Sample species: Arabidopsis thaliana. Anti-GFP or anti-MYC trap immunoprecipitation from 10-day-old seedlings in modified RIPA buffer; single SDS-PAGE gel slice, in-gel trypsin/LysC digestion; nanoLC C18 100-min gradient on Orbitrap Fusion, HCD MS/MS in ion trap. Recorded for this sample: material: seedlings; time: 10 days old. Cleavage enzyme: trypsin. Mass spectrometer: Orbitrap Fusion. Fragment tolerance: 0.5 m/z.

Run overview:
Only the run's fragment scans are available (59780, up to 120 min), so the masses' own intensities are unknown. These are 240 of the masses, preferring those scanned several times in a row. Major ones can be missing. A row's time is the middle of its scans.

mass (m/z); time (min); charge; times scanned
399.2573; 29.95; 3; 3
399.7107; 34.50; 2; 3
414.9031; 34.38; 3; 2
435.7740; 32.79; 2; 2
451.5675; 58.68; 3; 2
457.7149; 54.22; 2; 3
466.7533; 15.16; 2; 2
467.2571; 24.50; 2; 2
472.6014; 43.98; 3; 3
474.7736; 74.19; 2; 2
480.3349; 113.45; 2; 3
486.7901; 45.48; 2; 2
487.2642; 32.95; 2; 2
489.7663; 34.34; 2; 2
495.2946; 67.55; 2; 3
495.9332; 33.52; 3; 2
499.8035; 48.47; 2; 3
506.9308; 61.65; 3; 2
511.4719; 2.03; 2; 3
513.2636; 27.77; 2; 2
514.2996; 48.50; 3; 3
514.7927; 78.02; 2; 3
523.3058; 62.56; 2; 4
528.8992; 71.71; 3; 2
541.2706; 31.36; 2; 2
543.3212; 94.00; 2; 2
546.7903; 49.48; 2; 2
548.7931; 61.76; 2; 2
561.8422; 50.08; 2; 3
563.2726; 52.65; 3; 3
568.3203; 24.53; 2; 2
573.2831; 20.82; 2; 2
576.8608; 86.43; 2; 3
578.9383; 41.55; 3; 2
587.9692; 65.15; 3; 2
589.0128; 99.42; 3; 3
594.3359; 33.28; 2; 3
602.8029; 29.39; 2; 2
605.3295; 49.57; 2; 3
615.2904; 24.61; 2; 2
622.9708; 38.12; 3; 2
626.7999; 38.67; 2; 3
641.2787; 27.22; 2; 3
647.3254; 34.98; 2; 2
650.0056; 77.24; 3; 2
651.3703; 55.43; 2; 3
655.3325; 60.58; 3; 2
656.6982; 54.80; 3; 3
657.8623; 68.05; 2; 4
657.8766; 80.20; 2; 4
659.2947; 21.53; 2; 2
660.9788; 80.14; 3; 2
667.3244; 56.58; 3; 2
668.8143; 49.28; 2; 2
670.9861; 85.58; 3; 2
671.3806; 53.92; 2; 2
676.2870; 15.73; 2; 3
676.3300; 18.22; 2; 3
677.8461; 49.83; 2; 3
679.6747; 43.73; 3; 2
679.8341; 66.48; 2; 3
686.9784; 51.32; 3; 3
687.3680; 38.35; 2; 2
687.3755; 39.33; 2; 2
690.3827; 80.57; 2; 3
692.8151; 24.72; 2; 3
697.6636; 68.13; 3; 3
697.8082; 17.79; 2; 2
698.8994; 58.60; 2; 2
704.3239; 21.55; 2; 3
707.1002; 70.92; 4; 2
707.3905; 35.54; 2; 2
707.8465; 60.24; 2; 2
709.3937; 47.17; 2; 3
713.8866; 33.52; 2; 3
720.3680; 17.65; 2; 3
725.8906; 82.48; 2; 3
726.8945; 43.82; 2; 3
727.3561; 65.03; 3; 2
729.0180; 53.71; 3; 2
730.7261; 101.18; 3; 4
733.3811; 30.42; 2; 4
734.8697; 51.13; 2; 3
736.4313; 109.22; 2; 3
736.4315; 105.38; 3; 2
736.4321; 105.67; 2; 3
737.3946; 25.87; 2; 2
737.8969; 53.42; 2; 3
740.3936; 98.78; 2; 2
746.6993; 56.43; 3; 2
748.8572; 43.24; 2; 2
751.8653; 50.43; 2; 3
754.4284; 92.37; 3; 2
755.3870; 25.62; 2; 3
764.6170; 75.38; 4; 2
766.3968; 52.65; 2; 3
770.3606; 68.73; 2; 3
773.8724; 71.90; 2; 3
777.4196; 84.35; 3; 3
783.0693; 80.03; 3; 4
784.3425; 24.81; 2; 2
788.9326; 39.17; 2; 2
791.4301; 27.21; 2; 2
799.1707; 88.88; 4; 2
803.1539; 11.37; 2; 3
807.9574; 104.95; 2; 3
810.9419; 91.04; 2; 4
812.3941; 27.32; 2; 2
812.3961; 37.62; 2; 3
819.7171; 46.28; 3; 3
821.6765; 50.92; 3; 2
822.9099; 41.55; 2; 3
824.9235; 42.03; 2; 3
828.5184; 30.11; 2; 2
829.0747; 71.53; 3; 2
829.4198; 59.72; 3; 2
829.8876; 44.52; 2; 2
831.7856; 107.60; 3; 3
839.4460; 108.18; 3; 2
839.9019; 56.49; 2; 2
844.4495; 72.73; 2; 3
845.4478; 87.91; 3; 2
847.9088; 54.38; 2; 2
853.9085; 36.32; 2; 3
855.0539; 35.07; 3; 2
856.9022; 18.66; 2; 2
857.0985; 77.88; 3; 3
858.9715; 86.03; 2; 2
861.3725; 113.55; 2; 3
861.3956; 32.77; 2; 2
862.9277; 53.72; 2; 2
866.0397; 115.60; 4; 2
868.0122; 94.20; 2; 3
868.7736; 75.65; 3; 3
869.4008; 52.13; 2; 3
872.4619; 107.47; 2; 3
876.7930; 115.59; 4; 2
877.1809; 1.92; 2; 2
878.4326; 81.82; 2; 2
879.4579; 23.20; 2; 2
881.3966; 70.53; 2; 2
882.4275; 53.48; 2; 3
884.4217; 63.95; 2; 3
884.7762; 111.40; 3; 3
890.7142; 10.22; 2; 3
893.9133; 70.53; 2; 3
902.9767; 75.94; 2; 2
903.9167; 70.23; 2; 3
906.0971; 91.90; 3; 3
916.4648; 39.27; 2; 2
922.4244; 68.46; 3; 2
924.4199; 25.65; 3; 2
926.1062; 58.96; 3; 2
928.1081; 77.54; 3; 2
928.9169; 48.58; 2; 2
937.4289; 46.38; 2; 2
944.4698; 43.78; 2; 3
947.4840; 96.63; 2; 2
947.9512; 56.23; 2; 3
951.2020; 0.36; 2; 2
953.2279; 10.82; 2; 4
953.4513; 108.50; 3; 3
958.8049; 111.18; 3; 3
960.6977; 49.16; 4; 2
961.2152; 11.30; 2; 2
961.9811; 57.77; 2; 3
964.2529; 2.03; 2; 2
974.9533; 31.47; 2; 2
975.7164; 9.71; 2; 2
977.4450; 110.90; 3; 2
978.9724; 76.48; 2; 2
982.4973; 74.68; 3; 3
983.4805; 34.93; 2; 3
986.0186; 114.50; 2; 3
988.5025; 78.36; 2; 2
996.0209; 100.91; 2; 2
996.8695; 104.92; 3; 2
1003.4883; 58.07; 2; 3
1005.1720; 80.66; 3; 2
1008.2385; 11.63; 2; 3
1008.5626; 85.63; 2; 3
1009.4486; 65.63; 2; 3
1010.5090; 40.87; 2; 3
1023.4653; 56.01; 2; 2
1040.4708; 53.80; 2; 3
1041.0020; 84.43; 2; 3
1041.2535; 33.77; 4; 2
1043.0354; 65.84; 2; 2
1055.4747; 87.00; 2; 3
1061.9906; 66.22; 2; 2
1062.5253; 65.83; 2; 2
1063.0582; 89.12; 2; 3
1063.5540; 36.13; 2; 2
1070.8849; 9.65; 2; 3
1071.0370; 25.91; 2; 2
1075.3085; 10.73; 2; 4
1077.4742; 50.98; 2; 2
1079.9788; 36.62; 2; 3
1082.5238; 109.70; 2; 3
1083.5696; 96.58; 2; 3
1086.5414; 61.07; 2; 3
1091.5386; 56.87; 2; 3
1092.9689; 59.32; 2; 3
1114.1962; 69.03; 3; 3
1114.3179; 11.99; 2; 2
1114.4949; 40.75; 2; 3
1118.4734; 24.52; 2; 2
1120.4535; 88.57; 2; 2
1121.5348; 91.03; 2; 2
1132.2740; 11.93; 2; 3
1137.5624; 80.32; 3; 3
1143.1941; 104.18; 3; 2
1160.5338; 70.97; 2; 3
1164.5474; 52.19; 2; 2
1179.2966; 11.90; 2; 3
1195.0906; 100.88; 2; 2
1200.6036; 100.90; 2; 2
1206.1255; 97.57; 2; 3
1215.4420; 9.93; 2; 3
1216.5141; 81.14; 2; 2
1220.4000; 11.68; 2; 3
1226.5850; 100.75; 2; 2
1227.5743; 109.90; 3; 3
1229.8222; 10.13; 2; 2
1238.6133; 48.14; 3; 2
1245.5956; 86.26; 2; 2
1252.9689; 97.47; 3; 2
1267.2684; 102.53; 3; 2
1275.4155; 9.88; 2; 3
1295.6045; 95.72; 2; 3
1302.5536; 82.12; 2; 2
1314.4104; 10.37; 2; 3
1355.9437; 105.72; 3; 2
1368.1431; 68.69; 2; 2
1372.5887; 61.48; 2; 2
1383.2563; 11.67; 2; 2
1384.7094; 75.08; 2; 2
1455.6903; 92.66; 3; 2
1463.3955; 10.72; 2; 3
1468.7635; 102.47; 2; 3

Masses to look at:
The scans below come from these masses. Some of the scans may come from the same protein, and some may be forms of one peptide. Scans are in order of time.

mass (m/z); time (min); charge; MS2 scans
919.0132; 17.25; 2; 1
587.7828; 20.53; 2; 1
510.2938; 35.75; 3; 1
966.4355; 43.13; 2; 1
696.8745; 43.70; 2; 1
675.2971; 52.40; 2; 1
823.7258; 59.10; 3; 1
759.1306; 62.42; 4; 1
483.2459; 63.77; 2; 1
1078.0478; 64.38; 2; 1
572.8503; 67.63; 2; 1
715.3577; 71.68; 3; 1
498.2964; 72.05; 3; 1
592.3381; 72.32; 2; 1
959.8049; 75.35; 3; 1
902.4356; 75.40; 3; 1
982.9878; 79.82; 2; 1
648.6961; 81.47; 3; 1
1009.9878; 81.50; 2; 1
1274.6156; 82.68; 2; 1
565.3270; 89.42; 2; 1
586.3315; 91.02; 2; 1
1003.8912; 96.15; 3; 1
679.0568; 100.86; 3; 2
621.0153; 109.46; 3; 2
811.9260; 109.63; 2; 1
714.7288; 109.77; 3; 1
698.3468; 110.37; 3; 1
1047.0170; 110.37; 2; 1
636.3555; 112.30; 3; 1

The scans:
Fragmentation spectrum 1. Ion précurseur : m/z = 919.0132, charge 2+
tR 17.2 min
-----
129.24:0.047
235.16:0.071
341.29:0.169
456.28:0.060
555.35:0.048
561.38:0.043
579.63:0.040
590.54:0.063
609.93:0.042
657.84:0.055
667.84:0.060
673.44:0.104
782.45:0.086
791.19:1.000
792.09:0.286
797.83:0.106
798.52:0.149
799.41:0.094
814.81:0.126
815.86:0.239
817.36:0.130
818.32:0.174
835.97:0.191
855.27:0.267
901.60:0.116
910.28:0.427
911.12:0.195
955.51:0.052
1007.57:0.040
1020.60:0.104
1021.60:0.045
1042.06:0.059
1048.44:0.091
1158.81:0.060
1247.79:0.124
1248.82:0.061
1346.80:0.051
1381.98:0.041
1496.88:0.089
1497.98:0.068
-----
Candidate: KKPHVNIGTIGHVDHGK, probability 99%
Protein: Elongation factor Tu, chloroplastic (TUFA, P17745)
Peak annotations: y3 (341.29) | y4 (456.28) | y5 (555.35) | y10 (1020.60) | y12 (1247.79) | y13 (1346.80) | y15^2 (791.19) | y16^2 (855.27) | b5 (590.54) | b13 (1381.98) | b14 (1496.88) | y1-H2O (129.24) | b7 or b15^2 (817.36) | precursor-H2O^2 (910.28) | y10 iso1 (1021.60) | y12 iso1 (1248.82) | b14 iso1 (1497.98)

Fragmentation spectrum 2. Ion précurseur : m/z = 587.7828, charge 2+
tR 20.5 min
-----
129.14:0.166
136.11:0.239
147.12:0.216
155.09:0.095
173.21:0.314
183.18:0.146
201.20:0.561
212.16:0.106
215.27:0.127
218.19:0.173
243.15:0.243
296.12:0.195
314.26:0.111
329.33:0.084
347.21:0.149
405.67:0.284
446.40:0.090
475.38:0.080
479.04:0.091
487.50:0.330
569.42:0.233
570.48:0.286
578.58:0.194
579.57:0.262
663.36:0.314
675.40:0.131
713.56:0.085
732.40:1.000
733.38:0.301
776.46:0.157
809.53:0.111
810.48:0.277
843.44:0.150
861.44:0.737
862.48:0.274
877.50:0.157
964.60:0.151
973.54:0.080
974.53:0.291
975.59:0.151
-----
Candidate: EALEGNDVEAK, probability 99%
Protein: Coatomer subunit beta-1 (At4g31480, Q9SV21) (or a close relative)
Peak annotations: y1 (147.12) | y2 (218.19) | y3 (347.21) | y4 (446.40) | y6 (675.40) | y7 (732.40) | y8 (861.44) | y9 (974.53) | b2 (201.20) | b3 (314.26) | y1-H2O (129.14) | y8-H2O (843.44) | b2-H2O (183.18) | b3-H2O (296.12) | b8-H2O (810.48) | a2 (173.21) | y7 iso1 (733.38) | y8 iso1 (862.48) | y9 iso1 (975.59)

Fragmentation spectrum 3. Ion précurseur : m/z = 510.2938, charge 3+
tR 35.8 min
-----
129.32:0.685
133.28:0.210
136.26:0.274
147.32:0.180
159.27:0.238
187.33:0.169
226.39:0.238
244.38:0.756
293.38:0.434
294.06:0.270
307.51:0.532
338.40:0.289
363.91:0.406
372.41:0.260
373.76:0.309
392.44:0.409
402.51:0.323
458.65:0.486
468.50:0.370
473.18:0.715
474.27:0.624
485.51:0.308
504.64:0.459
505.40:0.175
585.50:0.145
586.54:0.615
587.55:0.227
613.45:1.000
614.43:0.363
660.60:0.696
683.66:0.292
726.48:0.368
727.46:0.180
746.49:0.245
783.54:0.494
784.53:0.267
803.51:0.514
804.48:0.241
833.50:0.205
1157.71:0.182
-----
Candidate: NEKTNQSIIQLIK, probability 70%
Protein: Protein TIC 214 (ycf1, A0A8F5NZY5), if the peptide is right
Peak annotations: y1 (147.32) | y10 (1157.71) | b2 (244.38) | b3 (372.41) | b4 (473.18) | b5^2 (294.06) | b8^2 (458.65) | y1-H2O (129.32) | precursor-H2O^3 (504.64)

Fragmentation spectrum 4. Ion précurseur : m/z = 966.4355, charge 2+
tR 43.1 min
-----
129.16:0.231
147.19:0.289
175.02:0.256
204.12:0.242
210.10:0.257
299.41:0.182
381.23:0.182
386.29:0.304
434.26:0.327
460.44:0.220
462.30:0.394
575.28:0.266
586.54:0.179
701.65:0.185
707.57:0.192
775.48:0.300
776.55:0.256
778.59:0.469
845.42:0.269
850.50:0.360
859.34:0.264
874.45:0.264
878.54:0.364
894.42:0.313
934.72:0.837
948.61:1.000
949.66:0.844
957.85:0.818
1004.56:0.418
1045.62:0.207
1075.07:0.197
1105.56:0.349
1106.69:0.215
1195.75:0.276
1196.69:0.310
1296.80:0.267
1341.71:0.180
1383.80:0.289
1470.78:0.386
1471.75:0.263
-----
Candidate: SPGGYSSTGSEFSLDNAQK, probability 99%
Protein: Filament-like plant protein 6 (FPP6, Q9C698)
Peak annotations: y1 (147.19) | y4 (460.44) | y5 (575.28) | y7 (775.48) | y11 (1195.75) | y12 (1296.80) | y13 (1383.80) | y14 (1470.78) | y17^2 (874.45) | b4 (299.41) | b5 (462.30) | y1-H2O (129.16) | a5 (434.26) | precursor-H2O^2 (957.85) | y14 iso1 (1471.75)

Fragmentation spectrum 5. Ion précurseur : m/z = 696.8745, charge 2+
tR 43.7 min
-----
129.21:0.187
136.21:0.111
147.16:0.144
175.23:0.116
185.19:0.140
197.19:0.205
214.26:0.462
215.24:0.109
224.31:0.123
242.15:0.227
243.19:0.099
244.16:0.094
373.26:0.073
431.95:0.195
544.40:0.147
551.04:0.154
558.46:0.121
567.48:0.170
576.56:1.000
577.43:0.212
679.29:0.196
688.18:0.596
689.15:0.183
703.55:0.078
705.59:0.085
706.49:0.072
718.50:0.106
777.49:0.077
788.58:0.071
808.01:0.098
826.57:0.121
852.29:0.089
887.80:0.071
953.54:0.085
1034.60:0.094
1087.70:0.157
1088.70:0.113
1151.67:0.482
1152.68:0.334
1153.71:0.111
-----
Candidate: QLPTTM[Oxidation]SSLASLK, probability 90%
Protein: Plant intracellular Ras-group-related LRR protein 4 (PIRL4, Q9SVW8)
Peak annotations: y1 (147.16) | y7 (705.59) | y8 (852.29) | y9 (953.54) | y11 (1151.67) | y11^2 (576.56) | b2 (242.15) | y1-H2O (129.21) | b2-H2O (224.31) | a2 (214.26) | precursor-H2O^2 (688.18) | y11 iso1 (1152.68)

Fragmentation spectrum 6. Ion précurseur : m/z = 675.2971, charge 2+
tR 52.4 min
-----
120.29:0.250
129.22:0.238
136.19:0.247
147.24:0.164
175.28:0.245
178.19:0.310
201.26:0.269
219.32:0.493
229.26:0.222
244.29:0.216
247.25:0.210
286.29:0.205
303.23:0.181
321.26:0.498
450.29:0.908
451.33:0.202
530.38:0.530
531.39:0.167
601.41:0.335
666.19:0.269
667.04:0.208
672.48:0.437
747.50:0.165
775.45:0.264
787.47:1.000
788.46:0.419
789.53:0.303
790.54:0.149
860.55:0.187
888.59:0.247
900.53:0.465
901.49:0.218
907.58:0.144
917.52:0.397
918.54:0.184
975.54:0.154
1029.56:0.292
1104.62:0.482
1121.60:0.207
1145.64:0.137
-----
Candidate: [Acetyl]-YDEIDAAPEER, probability 85%
Protein: Elongation factor Tu, chloroplastic (TUFA, P17745)
Peak annotations: y1 (175.28) | y4 (530.38) | y5 (601.41) | y6 (672.48) | y7 (787.47) | y8 (900.53) | y9 (1029.56) | b2 (321.26) | b3 (450.29) | b8 (917.52) | y2-H2O (286.29) | b2-H2O (303.23) | a1 (178.19) | imm Y (136.19) | b3 iso1 (451.33) | y4 iso1 (531.39) | y7 iso1 (788.46) | y8 iso1 (901.49) | b8 iso1 (918.54)

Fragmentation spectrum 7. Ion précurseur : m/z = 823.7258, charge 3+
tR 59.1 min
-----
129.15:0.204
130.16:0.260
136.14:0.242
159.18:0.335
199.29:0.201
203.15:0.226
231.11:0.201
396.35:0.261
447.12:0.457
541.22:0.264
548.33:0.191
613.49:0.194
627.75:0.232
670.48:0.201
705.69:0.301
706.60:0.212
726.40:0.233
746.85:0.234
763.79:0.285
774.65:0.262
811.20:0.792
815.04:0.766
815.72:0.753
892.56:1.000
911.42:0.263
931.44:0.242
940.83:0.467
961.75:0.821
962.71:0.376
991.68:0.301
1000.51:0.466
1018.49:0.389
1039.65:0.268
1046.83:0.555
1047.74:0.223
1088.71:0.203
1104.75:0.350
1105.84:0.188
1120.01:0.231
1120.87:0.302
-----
Candidate: TEM[Oxidation]GLTEEDEDVLVPVYKEEK, probability 90%
Protein: Protein TIC 100 (TIC100, Q8LPR8)
Peak annotations: y7 (892.56) | y7^2 (447.12) | y8 (991.68) | y9 (1104.75) | y15^2 (911.42) | y16^2 (961.75) | y17^2 (1018.49) | y18^2 (1046.83) | y19^2 (1120.01) | b2 (231.11) | b5 (548.33) | y1-H2O (129.15) | y1-NH3 (130.16) | b19-H2O^2 (1088.71) | a2 or y3^2 (203.15) | imm Y (136.14) | y9 iso1 (1105.84)

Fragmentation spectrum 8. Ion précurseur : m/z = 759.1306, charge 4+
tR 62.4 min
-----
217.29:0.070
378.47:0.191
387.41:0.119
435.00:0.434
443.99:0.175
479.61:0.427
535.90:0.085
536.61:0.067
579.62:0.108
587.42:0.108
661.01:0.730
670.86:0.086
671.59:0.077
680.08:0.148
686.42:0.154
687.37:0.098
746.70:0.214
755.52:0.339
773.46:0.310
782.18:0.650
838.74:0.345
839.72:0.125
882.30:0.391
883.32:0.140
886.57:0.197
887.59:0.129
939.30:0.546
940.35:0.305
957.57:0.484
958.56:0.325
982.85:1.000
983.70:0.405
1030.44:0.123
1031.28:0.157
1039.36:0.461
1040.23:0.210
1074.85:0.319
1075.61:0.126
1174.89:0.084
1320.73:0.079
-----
Candidate: RDADEVSLALSNSIATEALHGDISQHQR, probability 90%
Protein: DEAD-box ATP-dependent RNA helicase 3, chloroplastic (RH3, Q8L7S8)
Peak annotations: y13^2 (746.70) | y14^2 (782.18) | y15^2 (838.74) | y16^2 (882.30) | y17^2 (939.30) | y18^2 (982.85) | y19^2 (1039.36) | y20^2 (1074.85) | y22^2 (1174.89) | b5 (587.42) | b6 (686.42) | b7 (773.46) | b7^2 (387.41) | b8 (886.57) | b8^2 (443.99) | b9 (957.57) | b9^2 (479.61) | b10^2 (535.90) | b11^2 (579.62) | b13^2 (680.08) | b8 iso1 (887.59) | b9 iso1 (958.56)

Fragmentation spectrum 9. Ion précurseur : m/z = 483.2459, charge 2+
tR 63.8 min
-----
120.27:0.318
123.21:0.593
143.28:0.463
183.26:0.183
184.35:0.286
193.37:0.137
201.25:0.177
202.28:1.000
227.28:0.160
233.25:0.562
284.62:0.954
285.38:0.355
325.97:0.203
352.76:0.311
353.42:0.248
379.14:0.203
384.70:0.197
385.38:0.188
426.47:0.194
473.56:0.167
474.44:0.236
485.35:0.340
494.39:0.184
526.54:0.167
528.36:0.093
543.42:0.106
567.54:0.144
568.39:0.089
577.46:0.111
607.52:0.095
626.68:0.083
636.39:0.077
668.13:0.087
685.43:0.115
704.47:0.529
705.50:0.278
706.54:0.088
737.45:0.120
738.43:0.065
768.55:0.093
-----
Candidate: no confident match

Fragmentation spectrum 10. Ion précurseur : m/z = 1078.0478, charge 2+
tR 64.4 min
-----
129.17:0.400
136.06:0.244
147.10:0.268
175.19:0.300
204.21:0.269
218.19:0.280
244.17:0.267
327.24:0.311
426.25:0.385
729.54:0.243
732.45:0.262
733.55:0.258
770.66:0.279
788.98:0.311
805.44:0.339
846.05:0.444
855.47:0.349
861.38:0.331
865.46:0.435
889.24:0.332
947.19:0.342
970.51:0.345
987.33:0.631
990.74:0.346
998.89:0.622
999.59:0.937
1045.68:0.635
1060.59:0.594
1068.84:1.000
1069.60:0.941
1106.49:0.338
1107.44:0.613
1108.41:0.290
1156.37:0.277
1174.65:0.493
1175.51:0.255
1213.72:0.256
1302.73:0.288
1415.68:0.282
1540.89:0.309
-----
Compared with scan 2, this peptide measures about 980.53 Da heavier. Recurring here: scan 2's y1, y2, y7 and y8.
Candidate: GTPAVANEIKEALEGNDVEAK, probability 99%
Protein: Coatomer subunit beta-1 (At4g31480, Q9SV21) (or a close relative)
Peak annotations: y1 (147.10) | y2 (218.19) | y7 (732.45) | y8 (861.38) | y10 (1045.68) | y11 (1174.65) | y12 (1302.73) | y13 (1415.68) | y16^2 (865.46) | b4 (327.24) | b5 (426.25) | b17^2 (855.47) | y1-H2O (129.17) | precursor-H2O^2 (1068.84) | y11 iso1 (1175.51)

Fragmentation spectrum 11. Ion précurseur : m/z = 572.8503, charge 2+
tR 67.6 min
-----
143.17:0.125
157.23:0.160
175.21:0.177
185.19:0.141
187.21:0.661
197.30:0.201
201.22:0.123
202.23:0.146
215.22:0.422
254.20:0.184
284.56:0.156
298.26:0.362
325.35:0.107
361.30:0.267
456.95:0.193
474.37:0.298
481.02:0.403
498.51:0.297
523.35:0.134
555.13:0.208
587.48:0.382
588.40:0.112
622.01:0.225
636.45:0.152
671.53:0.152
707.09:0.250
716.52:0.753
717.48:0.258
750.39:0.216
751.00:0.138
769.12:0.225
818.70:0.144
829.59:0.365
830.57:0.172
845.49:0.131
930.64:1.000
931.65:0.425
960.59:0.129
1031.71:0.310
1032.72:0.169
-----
Candidate: ITTLEILSVR, probability 99%
Protein: Plant intracellular Ras-group-related LRR protein 4 (PIRL4, Q9SVW8)
Peak annotations: y1 (175.21) | y3 (361.30) | y4 (474.37) | y5 (587.48) | y6 (716.52) | y7 (829.59) | y8 (930.64) | y9 (1031.71) | b2 (215.22) | b6 (671.53) | y1-H2O (157.23) | y8-H2O^2 (456.95) | b2-H2O (197.30) | b3-H2O (298.26) | a2 (187.21) | y5 iso1 (588.40) | y6 iso1 (717.48) | y7 iso1 (830.57) | y8 iso1 (931.65) | y9 iso1 (1032.72)

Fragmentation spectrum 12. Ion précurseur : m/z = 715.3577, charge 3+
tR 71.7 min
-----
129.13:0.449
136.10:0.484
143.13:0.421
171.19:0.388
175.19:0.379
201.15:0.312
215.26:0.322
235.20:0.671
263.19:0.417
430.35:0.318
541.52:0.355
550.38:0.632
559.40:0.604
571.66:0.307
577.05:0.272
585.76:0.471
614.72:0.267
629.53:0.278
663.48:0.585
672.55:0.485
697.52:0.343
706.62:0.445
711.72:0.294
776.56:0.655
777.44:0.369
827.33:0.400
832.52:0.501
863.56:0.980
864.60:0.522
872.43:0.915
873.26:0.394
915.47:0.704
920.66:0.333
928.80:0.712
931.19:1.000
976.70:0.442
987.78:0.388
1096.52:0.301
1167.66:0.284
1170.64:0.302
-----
Candidate: GLIDNVEKEDQAC[Carbamidomethyl]LEAIAR, probability 90%
Protein: Plant intracellular Ras-group-related LRR protein 4 (PIRL4, Q9SVW8)
Peak annotations: y1 (175.19) | y4 (430.35) | y5 (559.40) | y6 (672.55) | y7 (832.52) | y16^2 (931.19) | y17^2 (987.78) | b2 (171.19) | y11-H2O^2 (629.53) | a2 (143.13) | y15-H2O^3 or y15-NH3^3 (577.05)

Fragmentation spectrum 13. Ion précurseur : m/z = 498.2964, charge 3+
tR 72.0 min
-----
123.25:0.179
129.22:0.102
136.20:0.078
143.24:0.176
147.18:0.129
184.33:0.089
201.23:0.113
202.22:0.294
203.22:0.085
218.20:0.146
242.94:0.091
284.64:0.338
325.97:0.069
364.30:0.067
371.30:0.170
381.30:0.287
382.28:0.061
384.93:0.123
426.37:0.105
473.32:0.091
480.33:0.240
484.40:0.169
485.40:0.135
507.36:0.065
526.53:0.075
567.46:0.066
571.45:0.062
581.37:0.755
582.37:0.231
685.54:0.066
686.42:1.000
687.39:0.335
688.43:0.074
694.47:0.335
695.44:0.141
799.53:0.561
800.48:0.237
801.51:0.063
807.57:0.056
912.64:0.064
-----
Candidate: RTILSDLITVYAK, probability 99%
Protein: DEAD-box ATP-dependent RNA helicase 3, chloroplastic (RH3, Q8L7S8)
Peak annotations: y1 (147.18) | y2 (218.20) | y3 (381.30) | y4 (480.33) | y5 (581.37) | y6 (694.47) | y7 (807.57) | b3 (371.30) | b4 (484.40) | b4^2 (242.94) | b5 (571.45) | b6 (686.42) | b7 (799.53) | b8 (912.64) | b9^2 (507.36) | y2-NH3 (201.23) | y3-NH3 (364.30) | a1 or y1-H2O (129.22) | imm Y (136.20) | y3 iso1 (382.28) | y5 iso1 (582.37) | b6 iso1 (687.39) | y6 iso1 (695.44) | b7 iso1 (800.48)

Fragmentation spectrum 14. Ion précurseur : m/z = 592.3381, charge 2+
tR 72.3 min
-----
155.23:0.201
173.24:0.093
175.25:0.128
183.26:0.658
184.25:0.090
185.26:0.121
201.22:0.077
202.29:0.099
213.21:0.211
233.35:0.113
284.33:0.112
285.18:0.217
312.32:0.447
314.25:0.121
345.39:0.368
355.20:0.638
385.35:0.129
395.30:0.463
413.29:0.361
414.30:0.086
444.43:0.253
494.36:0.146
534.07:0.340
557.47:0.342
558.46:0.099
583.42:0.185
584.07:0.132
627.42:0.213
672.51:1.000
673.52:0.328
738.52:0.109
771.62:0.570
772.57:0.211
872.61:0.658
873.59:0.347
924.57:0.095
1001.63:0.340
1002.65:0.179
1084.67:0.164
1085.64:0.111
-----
Candidate: [Delta:H(2)C(2)]-VGETVDLVGLR, probability 85%
Protein: Elongation factor Tu, chloroplastic (TUFA, P17745)
Peak annotations: y1 (175.25) | y3 (345.39) | y4 (444.43) | y5 (557.47) | y6 (672.51) | y7 (771.62) | y8 (872.61) | y9 (1001.63) | b2 (183.26) | b3 (312.32) | b4 (413.29) | b6 (627.42) | b4-H2O (395.30) | b5-H2O (494.36) | a2 (155.23) | a3 (284.33) | a4 (385.35) | precursor-H2O^2 (583.42) | b4 iso1 (414.30) | y5 iso1 (558.46) | y6 iso1 (673.52) | y7 iso1 (772.57) | y8 iso1 (873.59) | y9 iso1 (1002.65)

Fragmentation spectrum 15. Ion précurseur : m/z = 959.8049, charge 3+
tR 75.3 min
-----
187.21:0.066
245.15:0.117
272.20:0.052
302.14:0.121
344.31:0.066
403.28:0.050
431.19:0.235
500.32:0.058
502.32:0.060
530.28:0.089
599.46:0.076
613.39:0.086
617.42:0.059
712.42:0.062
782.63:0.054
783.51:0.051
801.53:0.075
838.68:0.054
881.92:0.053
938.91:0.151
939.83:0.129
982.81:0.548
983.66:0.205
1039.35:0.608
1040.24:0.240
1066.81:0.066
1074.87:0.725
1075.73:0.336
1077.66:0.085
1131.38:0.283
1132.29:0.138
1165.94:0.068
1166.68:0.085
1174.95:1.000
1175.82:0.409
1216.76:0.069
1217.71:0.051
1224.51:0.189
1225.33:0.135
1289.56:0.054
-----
Against scan 8, this peptide measures about 156.10 Da lighter. Shared peaks include scan 8's y15^2, y16^2, y17^2, y18^2, y19^2, y20^2 and y22^2. Shifted by that mass: that scan's b5 to 431.19 (b4 here), b6 to 530.28 (b5 here), b7 to 617.42 (b6 here), b9 to 801.53 (b8 here).
Candidate: DADEVSLALSNSIATEALHGDISQHQR, probability 90%
Protein: DEAD-box ATP-dependent RNA helicase 3, chloroplastic (RH3, Q8L7S8)
Peak annotations: y9 (1077.66) | y15^2 (838.68) | y16^2 (881.92) | y17^2 (938.91) | y18^2 (982.81) | y19^2 (1039.35) | y20^2 (1074.87) | y21^2 (1131.38) | y22^2 (1174.95) | y23^2 (1224.51) | b2 (187.21) | b3 (302.14) | b4 (431.19) | b5 (530.28) | b6 (617.42) | b8 (801.53) | b7-H2O (712.42) | a4 (403.28) | a5 (502.32)

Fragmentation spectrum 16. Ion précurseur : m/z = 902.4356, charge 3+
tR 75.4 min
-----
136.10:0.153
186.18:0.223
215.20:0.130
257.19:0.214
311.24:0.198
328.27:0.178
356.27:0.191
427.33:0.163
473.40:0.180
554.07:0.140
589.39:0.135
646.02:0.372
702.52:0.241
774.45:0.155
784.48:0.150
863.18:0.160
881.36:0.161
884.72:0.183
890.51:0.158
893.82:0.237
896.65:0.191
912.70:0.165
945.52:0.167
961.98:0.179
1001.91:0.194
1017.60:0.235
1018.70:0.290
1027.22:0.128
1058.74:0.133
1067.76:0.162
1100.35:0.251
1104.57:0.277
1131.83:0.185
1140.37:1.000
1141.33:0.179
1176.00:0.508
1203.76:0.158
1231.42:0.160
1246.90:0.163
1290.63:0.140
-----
Candidate: NMITGAAQM[Oxidation]DGAILVVSGADGPM[Oxidation]PQTK, probability 20%; alternatively NM[Oxidation]ITGAAQMDGAILVVSGADGPM[Oxidation]PQTK, probability 15%
Protein: Elongation factor Tu, chloroplastic (TUFA, P17745), if the peptide is right
Peak annotations (top candidate): y4 (473.40) | y7 (774.45) | y10 (1017.60) | y11 (1104.57) | y12 (1203.76) | b11^2 (554.07) | b13 (1290.63) | b13^2 (646.02) | b14^2 (702.52) | precursor-H2O^3 (896.65)

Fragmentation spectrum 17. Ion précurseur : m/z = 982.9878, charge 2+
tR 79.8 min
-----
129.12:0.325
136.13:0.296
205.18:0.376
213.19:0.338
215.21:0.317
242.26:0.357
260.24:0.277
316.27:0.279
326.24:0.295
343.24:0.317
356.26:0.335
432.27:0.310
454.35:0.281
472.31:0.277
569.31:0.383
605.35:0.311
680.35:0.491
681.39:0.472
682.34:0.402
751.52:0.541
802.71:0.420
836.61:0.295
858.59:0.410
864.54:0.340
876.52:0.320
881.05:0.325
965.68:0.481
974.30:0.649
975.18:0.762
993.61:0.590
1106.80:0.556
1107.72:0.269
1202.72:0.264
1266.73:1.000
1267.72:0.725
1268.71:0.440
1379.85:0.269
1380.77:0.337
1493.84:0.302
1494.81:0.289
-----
Candidate: ETLQNLC[Carbamidomethyl]LELATM[Oxidation]GDLK, probability 99%
Protein: Coatomer subunit beta-1 (At4g31480, Q9SV21) (or a close relative)
Peak annotations: y2 (260.24) | y4 (432.27) | y6 (680.35) | y7 (751.52) | y8 (864.54) | y9 (993.61) | y10 (1106.80) | y11 (1266.73) | y12 (1379.85) | y13 (1493.84) | b4 (472.31) | y1-H2O (129.12) | y2-H2O (242.26) | b2-H2O (213.19) | b3-H2O (326.24) | b4-H2O (454.35) | b5-NH3 (569.31) | a3 (316.27) | precursor-H2O^2 (974.30) | y10 iso1 (1107.72) | y11 iso1 (1267.72) | y13 iso1 (1494.81)

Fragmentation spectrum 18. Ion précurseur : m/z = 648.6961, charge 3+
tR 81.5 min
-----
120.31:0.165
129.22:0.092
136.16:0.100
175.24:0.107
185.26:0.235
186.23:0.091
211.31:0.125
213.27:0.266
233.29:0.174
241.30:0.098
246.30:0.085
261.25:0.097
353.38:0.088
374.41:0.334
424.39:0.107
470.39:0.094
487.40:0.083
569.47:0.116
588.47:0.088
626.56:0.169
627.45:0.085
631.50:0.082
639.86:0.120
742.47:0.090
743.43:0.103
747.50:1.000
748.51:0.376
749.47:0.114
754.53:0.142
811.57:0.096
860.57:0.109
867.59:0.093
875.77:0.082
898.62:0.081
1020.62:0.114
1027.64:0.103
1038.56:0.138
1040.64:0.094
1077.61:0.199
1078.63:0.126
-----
Candidate: VIVTGVGQIGC[Carbamidomethyl]IPYQLAR, probability 99%
Protein: GDSL esterase/lipase At1g33811 (At1g33811, Q8L5Z1)
Peak annotations: y1 (175.24) | y2 (246.30) | y4 (487.40) | y6 (747.50) | y6^2 (374.41) | y7 (860.57) | y8 (1020.62) | y9 (1077.61) | b2 (213.27) | b5 (470.39) | b6 (569.47) | b7 (626.56) | b8 (754.53) | b9 (867.59) | a2 (185.26) | imm Y (136.16) | b7 iso1 (627.45) | y6 iso1 (748.51) | y9 iso1 (1078.63)

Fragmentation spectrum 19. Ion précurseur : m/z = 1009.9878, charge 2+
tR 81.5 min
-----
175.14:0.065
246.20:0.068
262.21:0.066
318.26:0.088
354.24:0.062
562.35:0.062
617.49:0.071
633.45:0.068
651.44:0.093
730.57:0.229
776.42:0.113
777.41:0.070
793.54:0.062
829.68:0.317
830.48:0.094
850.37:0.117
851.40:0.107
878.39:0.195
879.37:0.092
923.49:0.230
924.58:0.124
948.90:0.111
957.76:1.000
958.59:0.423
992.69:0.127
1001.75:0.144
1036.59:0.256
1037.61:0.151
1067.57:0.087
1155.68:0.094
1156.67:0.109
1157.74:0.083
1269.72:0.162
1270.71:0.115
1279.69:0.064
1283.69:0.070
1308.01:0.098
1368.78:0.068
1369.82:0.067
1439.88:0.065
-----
Candidate: STYDLAVNGAAYGFEVVDK, probability 99%
Protein: GDSL esterase/lipase At1g33811 (At1g33811, Q8L5Z1)
Peak annotations: y2 (262.21) | y7 (793.54) | y11 (1155.68) | y12 (1269.72) | y13 (1368.78) | y14 (1439.88) | b6 (651.44) | b10 (992.69) | b13 (1283.69) | y7-NH3 (776.42) | y18-H2O^2 (957.76) | b5-H2O (562.35) | b6-H2O (633.45) | y7-NH3 iso1 (777.41) | y12 iso1 (1270.71) | y13 iso1 (1369.82)

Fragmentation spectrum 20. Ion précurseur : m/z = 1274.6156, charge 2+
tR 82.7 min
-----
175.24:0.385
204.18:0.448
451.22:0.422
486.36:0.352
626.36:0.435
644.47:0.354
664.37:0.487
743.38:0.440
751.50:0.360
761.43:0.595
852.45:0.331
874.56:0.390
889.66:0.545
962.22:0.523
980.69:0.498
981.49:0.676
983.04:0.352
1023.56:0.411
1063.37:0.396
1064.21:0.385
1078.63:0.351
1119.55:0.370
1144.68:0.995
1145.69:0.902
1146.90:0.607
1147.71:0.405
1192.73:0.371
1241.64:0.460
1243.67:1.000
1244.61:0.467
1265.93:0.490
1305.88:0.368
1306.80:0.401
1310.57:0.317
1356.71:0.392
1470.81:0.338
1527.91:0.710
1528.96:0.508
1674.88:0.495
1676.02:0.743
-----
Candidate: VSSTETGVIFGNIVYETSNVM[Oxidation]ER, probability 99%
Protein: Coatomer subunit beta-1 (At4g31480, Q9SV21) (or a close relative)
Peak annotations: y1 (175.24) | y3 (451.22) | y5 (664.37) | y6 (751.50) | y7 (852.45) | y8 (981.49) | y9 (1144.68) | y10 (1243.67) | y11 (1356.71) | y12 (1470.81) | y13 (1527.91) | y14 (1674.88) | b8 (761.43) | b9 (874.56) | b11 (1078.63) | b12 (1192.73) | b13 (1305.88) | b5-H2O (486.36) | b8-H2O (743.38) | precursor-H2O^2 (1265.93) | y9 iso1 (1145.69) | y10 iso1 (1244.61) | y13 iso1 (1528.96)

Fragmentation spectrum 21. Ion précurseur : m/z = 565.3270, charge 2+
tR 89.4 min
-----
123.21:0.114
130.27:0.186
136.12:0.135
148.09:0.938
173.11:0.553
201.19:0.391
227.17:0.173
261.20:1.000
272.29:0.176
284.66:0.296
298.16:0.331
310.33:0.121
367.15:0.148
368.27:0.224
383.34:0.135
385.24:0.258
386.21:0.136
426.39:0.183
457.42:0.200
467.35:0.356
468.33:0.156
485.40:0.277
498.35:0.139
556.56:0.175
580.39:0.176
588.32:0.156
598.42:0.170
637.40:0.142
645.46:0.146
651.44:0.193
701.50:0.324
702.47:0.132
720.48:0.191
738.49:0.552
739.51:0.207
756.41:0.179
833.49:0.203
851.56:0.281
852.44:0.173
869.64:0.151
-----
Candidate: TVGAGVIGTILE, probability 99%
Protein: Elongation factor Tu, chloroplastic (TUFA, P17745)
Peak annotations: y1 (148.09) | y2 (261.20) | y6 (645.46) | b2 (201.19) | b5 (386.21) | b6 (485.40) | b7 (598.42) | b9 (756.41) | b10 (869.64) | b5-H2O (368.27) | b6-H2O (467.35) | b7-H2O (580.39) | b8-H2O (637.40) | b9-H2O (738.49) | b10-H2O (851.56) | a2 (173.11) | precursor-H2O^2 (556.56) | b9-H2O iso1 (739.51) | b10-H2O iso1 (852.44)

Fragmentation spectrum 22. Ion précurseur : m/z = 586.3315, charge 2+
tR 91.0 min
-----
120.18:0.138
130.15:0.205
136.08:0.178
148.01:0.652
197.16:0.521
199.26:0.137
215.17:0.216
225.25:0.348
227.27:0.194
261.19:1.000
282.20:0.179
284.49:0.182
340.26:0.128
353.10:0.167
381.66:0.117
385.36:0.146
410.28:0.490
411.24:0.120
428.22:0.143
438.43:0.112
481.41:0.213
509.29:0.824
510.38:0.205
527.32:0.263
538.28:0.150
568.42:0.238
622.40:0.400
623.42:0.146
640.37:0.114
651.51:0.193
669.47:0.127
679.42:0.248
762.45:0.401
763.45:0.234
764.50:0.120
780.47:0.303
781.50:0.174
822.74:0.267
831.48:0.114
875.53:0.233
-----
Candidate: unknown

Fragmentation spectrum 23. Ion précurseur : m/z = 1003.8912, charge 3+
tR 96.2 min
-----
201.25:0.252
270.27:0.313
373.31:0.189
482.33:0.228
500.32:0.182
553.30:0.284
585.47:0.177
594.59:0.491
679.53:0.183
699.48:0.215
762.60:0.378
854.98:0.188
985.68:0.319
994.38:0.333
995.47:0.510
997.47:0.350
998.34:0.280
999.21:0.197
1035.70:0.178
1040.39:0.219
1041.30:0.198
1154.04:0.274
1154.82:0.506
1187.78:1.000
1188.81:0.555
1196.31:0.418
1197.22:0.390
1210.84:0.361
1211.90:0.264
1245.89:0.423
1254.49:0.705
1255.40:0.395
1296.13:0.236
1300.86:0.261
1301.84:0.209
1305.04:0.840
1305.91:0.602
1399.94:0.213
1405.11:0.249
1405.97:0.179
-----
Candidate: LSSLTSLDLSENHIVVLPNTIGGLSSLTK selected as M+1, probability 90%
Protein: Plant intracellular Ras-group-related LRR protein 4 (PIRL4, Q9SVW8)
Peak annotations: y8 (762.60) | y12 (1187.78) | y12^2 (594.59) | y13 (1300.86) | y14 (1399.94) | y20^2 (1040.39) | y22^2 (1154.04) | y23^2 (1210.84) | y24^2 (1254.49) | y25^2 (1305.04) | y27^2 (1405.11) | b2 (201.25) | b13^2 (699.48) | b16^2 (854.98) | b3-H2O (270.27) | a4 (373.31) | y25-H2O^2 or y25-NH3^2 (1296.13) | y12 iso1 (1188.81) | y13 iso1 (1301.84)

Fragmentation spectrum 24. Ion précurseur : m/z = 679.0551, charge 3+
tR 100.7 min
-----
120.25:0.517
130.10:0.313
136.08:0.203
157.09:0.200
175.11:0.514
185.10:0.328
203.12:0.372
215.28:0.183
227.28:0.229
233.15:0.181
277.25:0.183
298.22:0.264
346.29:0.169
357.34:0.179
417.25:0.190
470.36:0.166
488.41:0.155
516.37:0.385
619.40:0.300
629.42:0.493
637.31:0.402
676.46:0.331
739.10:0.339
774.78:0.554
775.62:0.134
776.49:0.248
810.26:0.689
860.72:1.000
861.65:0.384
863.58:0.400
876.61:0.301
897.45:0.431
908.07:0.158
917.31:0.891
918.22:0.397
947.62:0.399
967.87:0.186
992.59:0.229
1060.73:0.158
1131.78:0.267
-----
Candidate: TTLTAALTMALASIGSSVAKK, probability 99%
Protein: Elongation factor Tu, chloroplastic (TUFA, P17745)
Peak annotations: y3 (346.29) | y6 (619.40) | y7 (676.46) | y9 (876.61) | y10 (947.62) | y11 (1060.73) | y12 (1131.78) | y15^2 (739.10) | y16^2 (774.78) | y17^2 (810.26) | y18^2 (860.72) | y19^2 (917.31) | y20^2 (967.87) | b2 (203.12) | b4 (417.25) | y1-NH3 (130.10) | y19-H2O^2 (908.07) | b3-H2O (298.22) | b5-H2O (470.36) | a2 (175.11) | b5 or b10^2 (488.41)

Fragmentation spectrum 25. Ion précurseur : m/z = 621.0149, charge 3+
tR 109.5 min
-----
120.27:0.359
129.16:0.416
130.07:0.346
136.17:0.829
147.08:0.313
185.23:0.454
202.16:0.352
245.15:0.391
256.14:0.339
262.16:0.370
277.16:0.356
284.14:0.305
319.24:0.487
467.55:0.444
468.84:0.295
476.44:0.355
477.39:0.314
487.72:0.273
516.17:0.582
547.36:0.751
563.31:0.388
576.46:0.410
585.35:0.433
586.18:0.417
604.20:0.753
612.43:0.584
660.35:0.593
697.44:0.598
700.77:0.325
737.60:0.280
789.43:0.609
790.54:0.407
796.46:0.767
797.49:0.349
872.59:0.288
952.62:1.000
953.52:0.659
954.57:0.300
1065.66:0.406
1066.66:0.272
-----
Candidate: IAAGEALAVIYELGTLEK, probability 99%
Protein: Interferon-related developmental regulator family protein / IFRD protein family (SAT32, F4HUS5)
Peak annotations: y1 (147.08) | y5 (547.36) | y6 (660.35) | y7 (789.43) | y8 (952.62) | y9 (1065.66) | b2 (185.23) | b3 (256.14) | b8 (697.44) | b9 (796.46) | y1-H2O (129.16) | imm Y (136.17) | b9 iso1 (797.49) | y8 iso1 (953.52) | y9 iso1 (1066.66)

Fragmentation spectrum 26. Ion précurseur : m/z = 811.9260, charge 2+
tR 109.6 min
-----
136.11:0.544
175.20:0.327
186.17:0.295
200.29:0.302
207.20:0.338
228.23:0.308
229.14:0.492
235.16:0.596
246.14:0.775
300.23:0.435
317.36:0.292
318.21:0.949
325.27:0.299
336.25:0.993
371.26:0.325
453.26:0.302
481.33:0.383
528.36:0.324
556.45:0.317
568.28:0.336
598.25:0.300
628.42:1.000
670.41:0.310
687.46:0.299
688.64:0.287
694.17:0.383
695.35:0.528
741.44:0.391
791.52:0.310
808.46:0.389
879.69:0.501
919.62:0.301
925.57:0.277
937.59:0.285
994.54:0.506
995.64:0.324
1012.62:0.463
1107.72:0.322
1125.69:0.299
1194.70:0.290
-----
Candidate: AYTYPINIQELANL, probability 90%
Protein: GDSL esterase/lipase At1g33811 (At1g33811, Q8L5Z1)
Peak annotations: y2 (246.14) | y3 (317.36) | y6 (687.46) | b2 (235.16) | b3 (336.25) | y2-H2O (228.23) | b3-H2O (318.21) | b4-H2O (481.33) | a2 (207.20) | imm Y (136.11)

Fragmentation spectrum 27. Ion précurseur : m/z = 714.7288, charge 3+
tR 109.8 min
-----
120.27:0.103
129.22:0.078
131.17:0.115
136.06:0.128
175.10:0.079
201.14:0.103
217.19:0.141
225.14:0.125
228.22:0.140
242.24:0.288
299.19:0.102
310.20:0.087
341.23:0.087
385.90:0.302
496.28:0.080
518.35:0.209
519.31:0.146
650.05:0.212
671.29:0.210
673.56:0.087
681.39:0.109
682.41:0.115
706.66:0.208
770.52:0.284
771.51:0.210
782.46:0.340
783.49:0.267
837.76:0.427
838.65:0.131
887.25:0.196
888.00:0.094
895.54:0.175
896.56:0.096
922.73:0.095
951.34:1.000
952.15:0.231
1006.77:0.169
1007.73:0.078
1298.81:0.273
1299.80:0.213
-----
Candidate: IQGAVFDLPEEIAKELLEK, probability 90%
Protein: DEAD-box ATP-dependent RNA helicase 3, chloroplastic (RH3, Q8L7S8)
Peak annotations: y11 (1298.81) | y11^2 (650.05) | y12^2 (706.66) | y14^2 (837.76) | y15^2 (887.25) | y16^2 (922.73) | y17^2 (951.34) | b2 (242.24) | b3 (299.19) | y1-H2O (129.22) | b2-NH3 (225.14) | imm F (120.27) | y11 iso1 (1299.80)

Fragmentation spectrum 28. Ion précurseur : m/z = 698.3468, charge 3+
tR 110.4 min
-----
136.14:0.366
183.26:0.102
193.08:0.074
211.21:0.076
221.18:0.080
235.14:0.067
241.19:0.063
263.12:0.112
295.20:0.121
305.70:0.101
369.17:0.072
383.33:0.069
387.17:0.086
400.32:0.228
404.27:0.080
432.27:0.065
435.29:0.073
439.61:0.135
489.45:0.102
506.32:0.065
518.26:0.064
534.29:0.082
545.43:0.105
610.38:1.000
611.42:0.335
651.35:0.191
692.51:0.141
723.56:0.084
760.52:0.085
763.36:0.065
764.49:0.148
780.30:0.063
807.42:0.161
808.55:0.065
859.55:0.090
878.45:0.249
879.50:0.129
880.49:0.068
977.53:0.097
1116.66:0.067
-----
Candidate: [Delta:H(2)C(2)]-IYELM[Oxidation]DAVDDYIPIPQR, probability 85%
Protein: Elongation factor Tu, chloroplastic (TUFA, P17745)
Peak annotations: y3 (400.32) | y5 (610.38) | y5^2 (305.70) | y6 (723.56) | y9 (1116.66) | b3 (432.27) | b4 (545.43) | b6 (807.42) | b7 (878.45) | b8^2 (489.45) | y3-NH3 (383.33) | a3 (404.27) | b8 or y16^2 (977.53) | imm Y (136.14) | y5 iso1 (611.42) | b6 iso1 (808.55) | b7 iso1 (879.50)

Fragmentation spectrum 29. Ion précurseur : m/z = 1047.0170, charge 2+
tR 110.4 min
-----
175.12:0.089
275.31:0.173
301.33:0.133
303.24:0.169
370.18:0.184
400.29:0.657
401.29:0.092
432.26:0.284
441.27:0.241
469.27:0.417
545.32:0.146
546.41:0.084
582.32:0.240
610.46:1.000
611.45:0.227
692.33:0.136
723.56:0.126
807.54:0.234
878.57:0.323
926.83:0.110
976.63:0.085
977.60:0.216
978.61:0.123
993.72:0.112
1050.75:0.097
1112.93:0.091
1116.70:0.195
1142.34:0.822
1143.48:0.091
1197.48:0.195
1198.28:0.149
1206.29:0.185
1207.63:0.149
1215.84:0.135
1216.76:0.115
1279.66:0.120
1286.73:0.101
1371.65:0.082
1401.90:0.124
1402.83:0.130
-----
Same neutral mass as scan 28, in a different charge state and at about the same time. Recurring here: scan 28's b3, b4, b6, b7, y3, y5, y6 and y9.
Candidate: [Delta:H(2)C(2)]-IYELM[Oxidation]DAVDDYIPIPQR, probability 85%
Protein: Elongation factor Tu, chloroplastic (TUFA, P17745)
Peak annotations: y1 (175.12) | y3 (400.29) | y5 (610.46) | y6 (723.56) | y9 (1116.70) | y10 (1215.84) | y11 (1286.73) | y12 (1401.90) | b3 (432.26) | b4 (545.32) | b5 (692.33) | b6 (807.54) | b7 (878.57) | b8 (977.60) | b10 (1207.63) | a2 (275.31) | y2 or b2 (303.24) | y3 iso1 (401.29) | y5 iso1 (611.45) | b8 iso1 (978.61) | y10 iso1 (1216.76) | y12 iso1 (1402.83)

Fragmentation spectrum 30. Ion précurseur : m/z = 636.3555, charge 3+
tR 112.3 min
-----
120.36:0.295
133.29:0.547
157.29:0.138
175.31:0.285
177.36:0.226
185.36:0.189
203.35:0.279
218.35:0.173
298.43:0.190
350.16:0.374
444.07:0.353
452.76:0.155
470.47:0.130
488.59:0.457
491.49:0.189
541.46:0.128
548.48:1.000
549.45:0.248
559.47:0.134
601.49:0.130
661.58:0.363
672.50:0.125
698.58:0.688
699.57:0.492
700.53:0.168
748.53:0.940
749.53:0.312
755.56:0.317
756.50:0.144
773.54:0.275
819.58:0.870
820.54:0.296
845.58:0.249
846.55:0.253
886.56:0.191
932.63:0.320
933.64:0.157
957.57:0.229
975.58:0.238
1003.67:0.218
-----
Compared with scan 24, this peptide measures about 128.10 Da lighter. Moved by the same mass: that scan's y3 to 218.35 (y2 here), y6 to 491.49 (y5 here), y7 to 548.48 (y6 here), y9 to 748.53 (y8 here), y10 to 819.58 (y9 here).
Candidate: TTLTAALTMALASIGSSVAK, probability 99%
Protein: Elongation factor Tu, chloroplastic (TUFA, P17745)
Peak annotations: y2 (218.35) | y5 (491.49) | y6 (548.48) | y7 (661.58) | y8 (748.53) | y9 (819.58) | y10 (932.63) | y11 (1003.67) | b6 (559.47) | b7 (672.50) | b8 (773.54) | b10 (975.58) | b10^2 (488.59) | b18^2 (845.58) | b6-H2O (541.46) | b8-H2O (755.56) | b9-H2O (886.56) | b10-H2O (957.57) | a2 (175.31) | y6 iso1 (549.45) | y8 iso1 (749.53) | b8-H2O iso1 (756.50) | y9 iso1 (820.54) | y10 iso1 (933.64)

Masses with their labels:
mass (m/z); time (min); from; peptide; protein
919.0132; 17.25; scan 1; KKPHVNIGTIGHVDHGK; TUFA
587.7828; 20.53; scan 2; EALEGNDVEAK; At4g31480 (or a close relative)
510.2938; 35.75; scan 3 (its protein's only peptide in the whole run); NEKTNQSIIQLIK (uncertain); ycf1, if the peptide is right (rests on one peptide)
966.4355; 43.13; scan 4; SPGGYSSTGSEFSLDNAQK; FPP6
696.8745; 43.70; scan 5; QLPTTM[Oxidation]SSLASLK; PIRL4
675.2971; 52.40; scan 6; [Acetyl]-YDEIDAAPEER; TUFA
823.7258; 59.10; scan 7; TEM[Oxidation]GLTEEDEDVLVPVYKEEK; TIC100
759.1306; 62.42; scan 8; RDADEVSLALSNSIATEALHGDISQHQR; RH3
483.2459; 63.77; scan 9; unknown; -
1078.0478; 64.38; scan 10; GTPAVANEIKEALEGNDVEAK; At4g31480 (or a close relative)
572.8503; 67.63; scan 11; ITTLEILSVR; PIRL4
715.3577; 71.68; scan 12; GLIDNVEKEDQAC[Carbamidomethyl]LEAIAR; PIRL4
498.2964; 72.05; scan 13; RTILSDLITVYAK; RH3
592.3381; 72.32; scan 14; [Delta:H(2)C(2)]-VGETVDLVGLR; TUFA
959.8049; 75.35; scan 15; DADEVSLALSNSIATEALHGDISQHQR; RH3
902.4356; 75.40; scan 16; NMITGAAQM[Oxidation]DGAILVVSGADGPM[Oxidation]PQTK (only a guess); TUFA, if the peptide is right
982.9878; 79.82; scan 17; ETLQNLC[Carbamidomethyl]LELATM[Oxidation]GDLK; At4g31480 (or a close relative)
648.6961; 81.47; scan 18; VIVTGVGQIGC[Carbamidomethyl]IPYQLAR; At1g33811
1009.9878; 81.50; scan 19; STYDLAVNGAAYGFEVVDK; At1g33811
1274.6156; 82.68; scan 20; VSSTETGVIFGNIVYETSNVM[Oxidation]ER; At4g31480 (or a close relative)
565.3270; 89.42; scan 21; TVGAGVIGTILE; TUFA
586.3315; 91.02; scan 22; unknown; -
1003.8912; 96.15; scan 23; LSSLTSLDLSENHIVVLPNTIGGLSSLTK selected as M+1; PIRL4
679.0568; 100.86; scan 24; TTLTAALTMALASIGSSVAKK; TUFA
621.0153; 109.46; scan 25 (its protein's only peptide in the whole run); IAAGEALAVIYELGTLEK; SAT32 (rests on one peptide)
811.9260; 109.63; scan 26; AYTYPINIQELANL; At1g33811
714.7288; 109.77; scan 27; IQGAVFDLPEEIAKELLEK; RH3
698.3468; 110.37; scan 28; [Delta:H(2)C(2)]-IYELM[Oxidation]DAVDDYIPIPQR; TUFA
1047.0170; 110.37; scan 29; [Delta:H(2)C(2)]-IYELM[Oxidation]DAVDDYIPIPQR; TUFA
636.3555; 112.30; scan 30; TTLTAALTMALASIGSSVAK; TUFA

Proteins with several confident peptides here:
- Scans 1, 6, 14, 21, 24, 28, 29 and 30: 7 peptides of Elongation factor Tu, chloroplastic (TUFA, P17745). These scans cover residues 76-124, 266-282, 316-326 and 465-476 of its 476 residues. Scan 16 may belong here too.
- Scans 2, 10, 17 and 20: 4 peptides of Coatomer subunit beta-1 (At4g31480, Q9SV21). These scans cover residues 14-34, 752-768 and 792-814 of its 948 residues. Each could also come from a close relative.
- Scans 5, 11, 12 and 23: 4 peptides of Plant intracellular Ras-group-related LRR protein 4 (PIRL4, Q9SVW8). These scans cover residues 41-59, 245-273, 383-392 and 398-410 of its 549 residues.
- Scans 8, 13, 15 and 27: 4 peptides of DEAD-box ATP-dependent RNA helicase 3, chloroplastic (RH3, Q8L7S8). These scans cover residues 338-350, 362-389 and 596-614 of its 748 residues.
- Scans 18, 19 and 26: 3 peptides of GDSL esterase/lipase At1g33811 (At1g33811, Q8L5Z1). These scans cover residues 219-236, 287-305 and 357-370 of its 370 residues.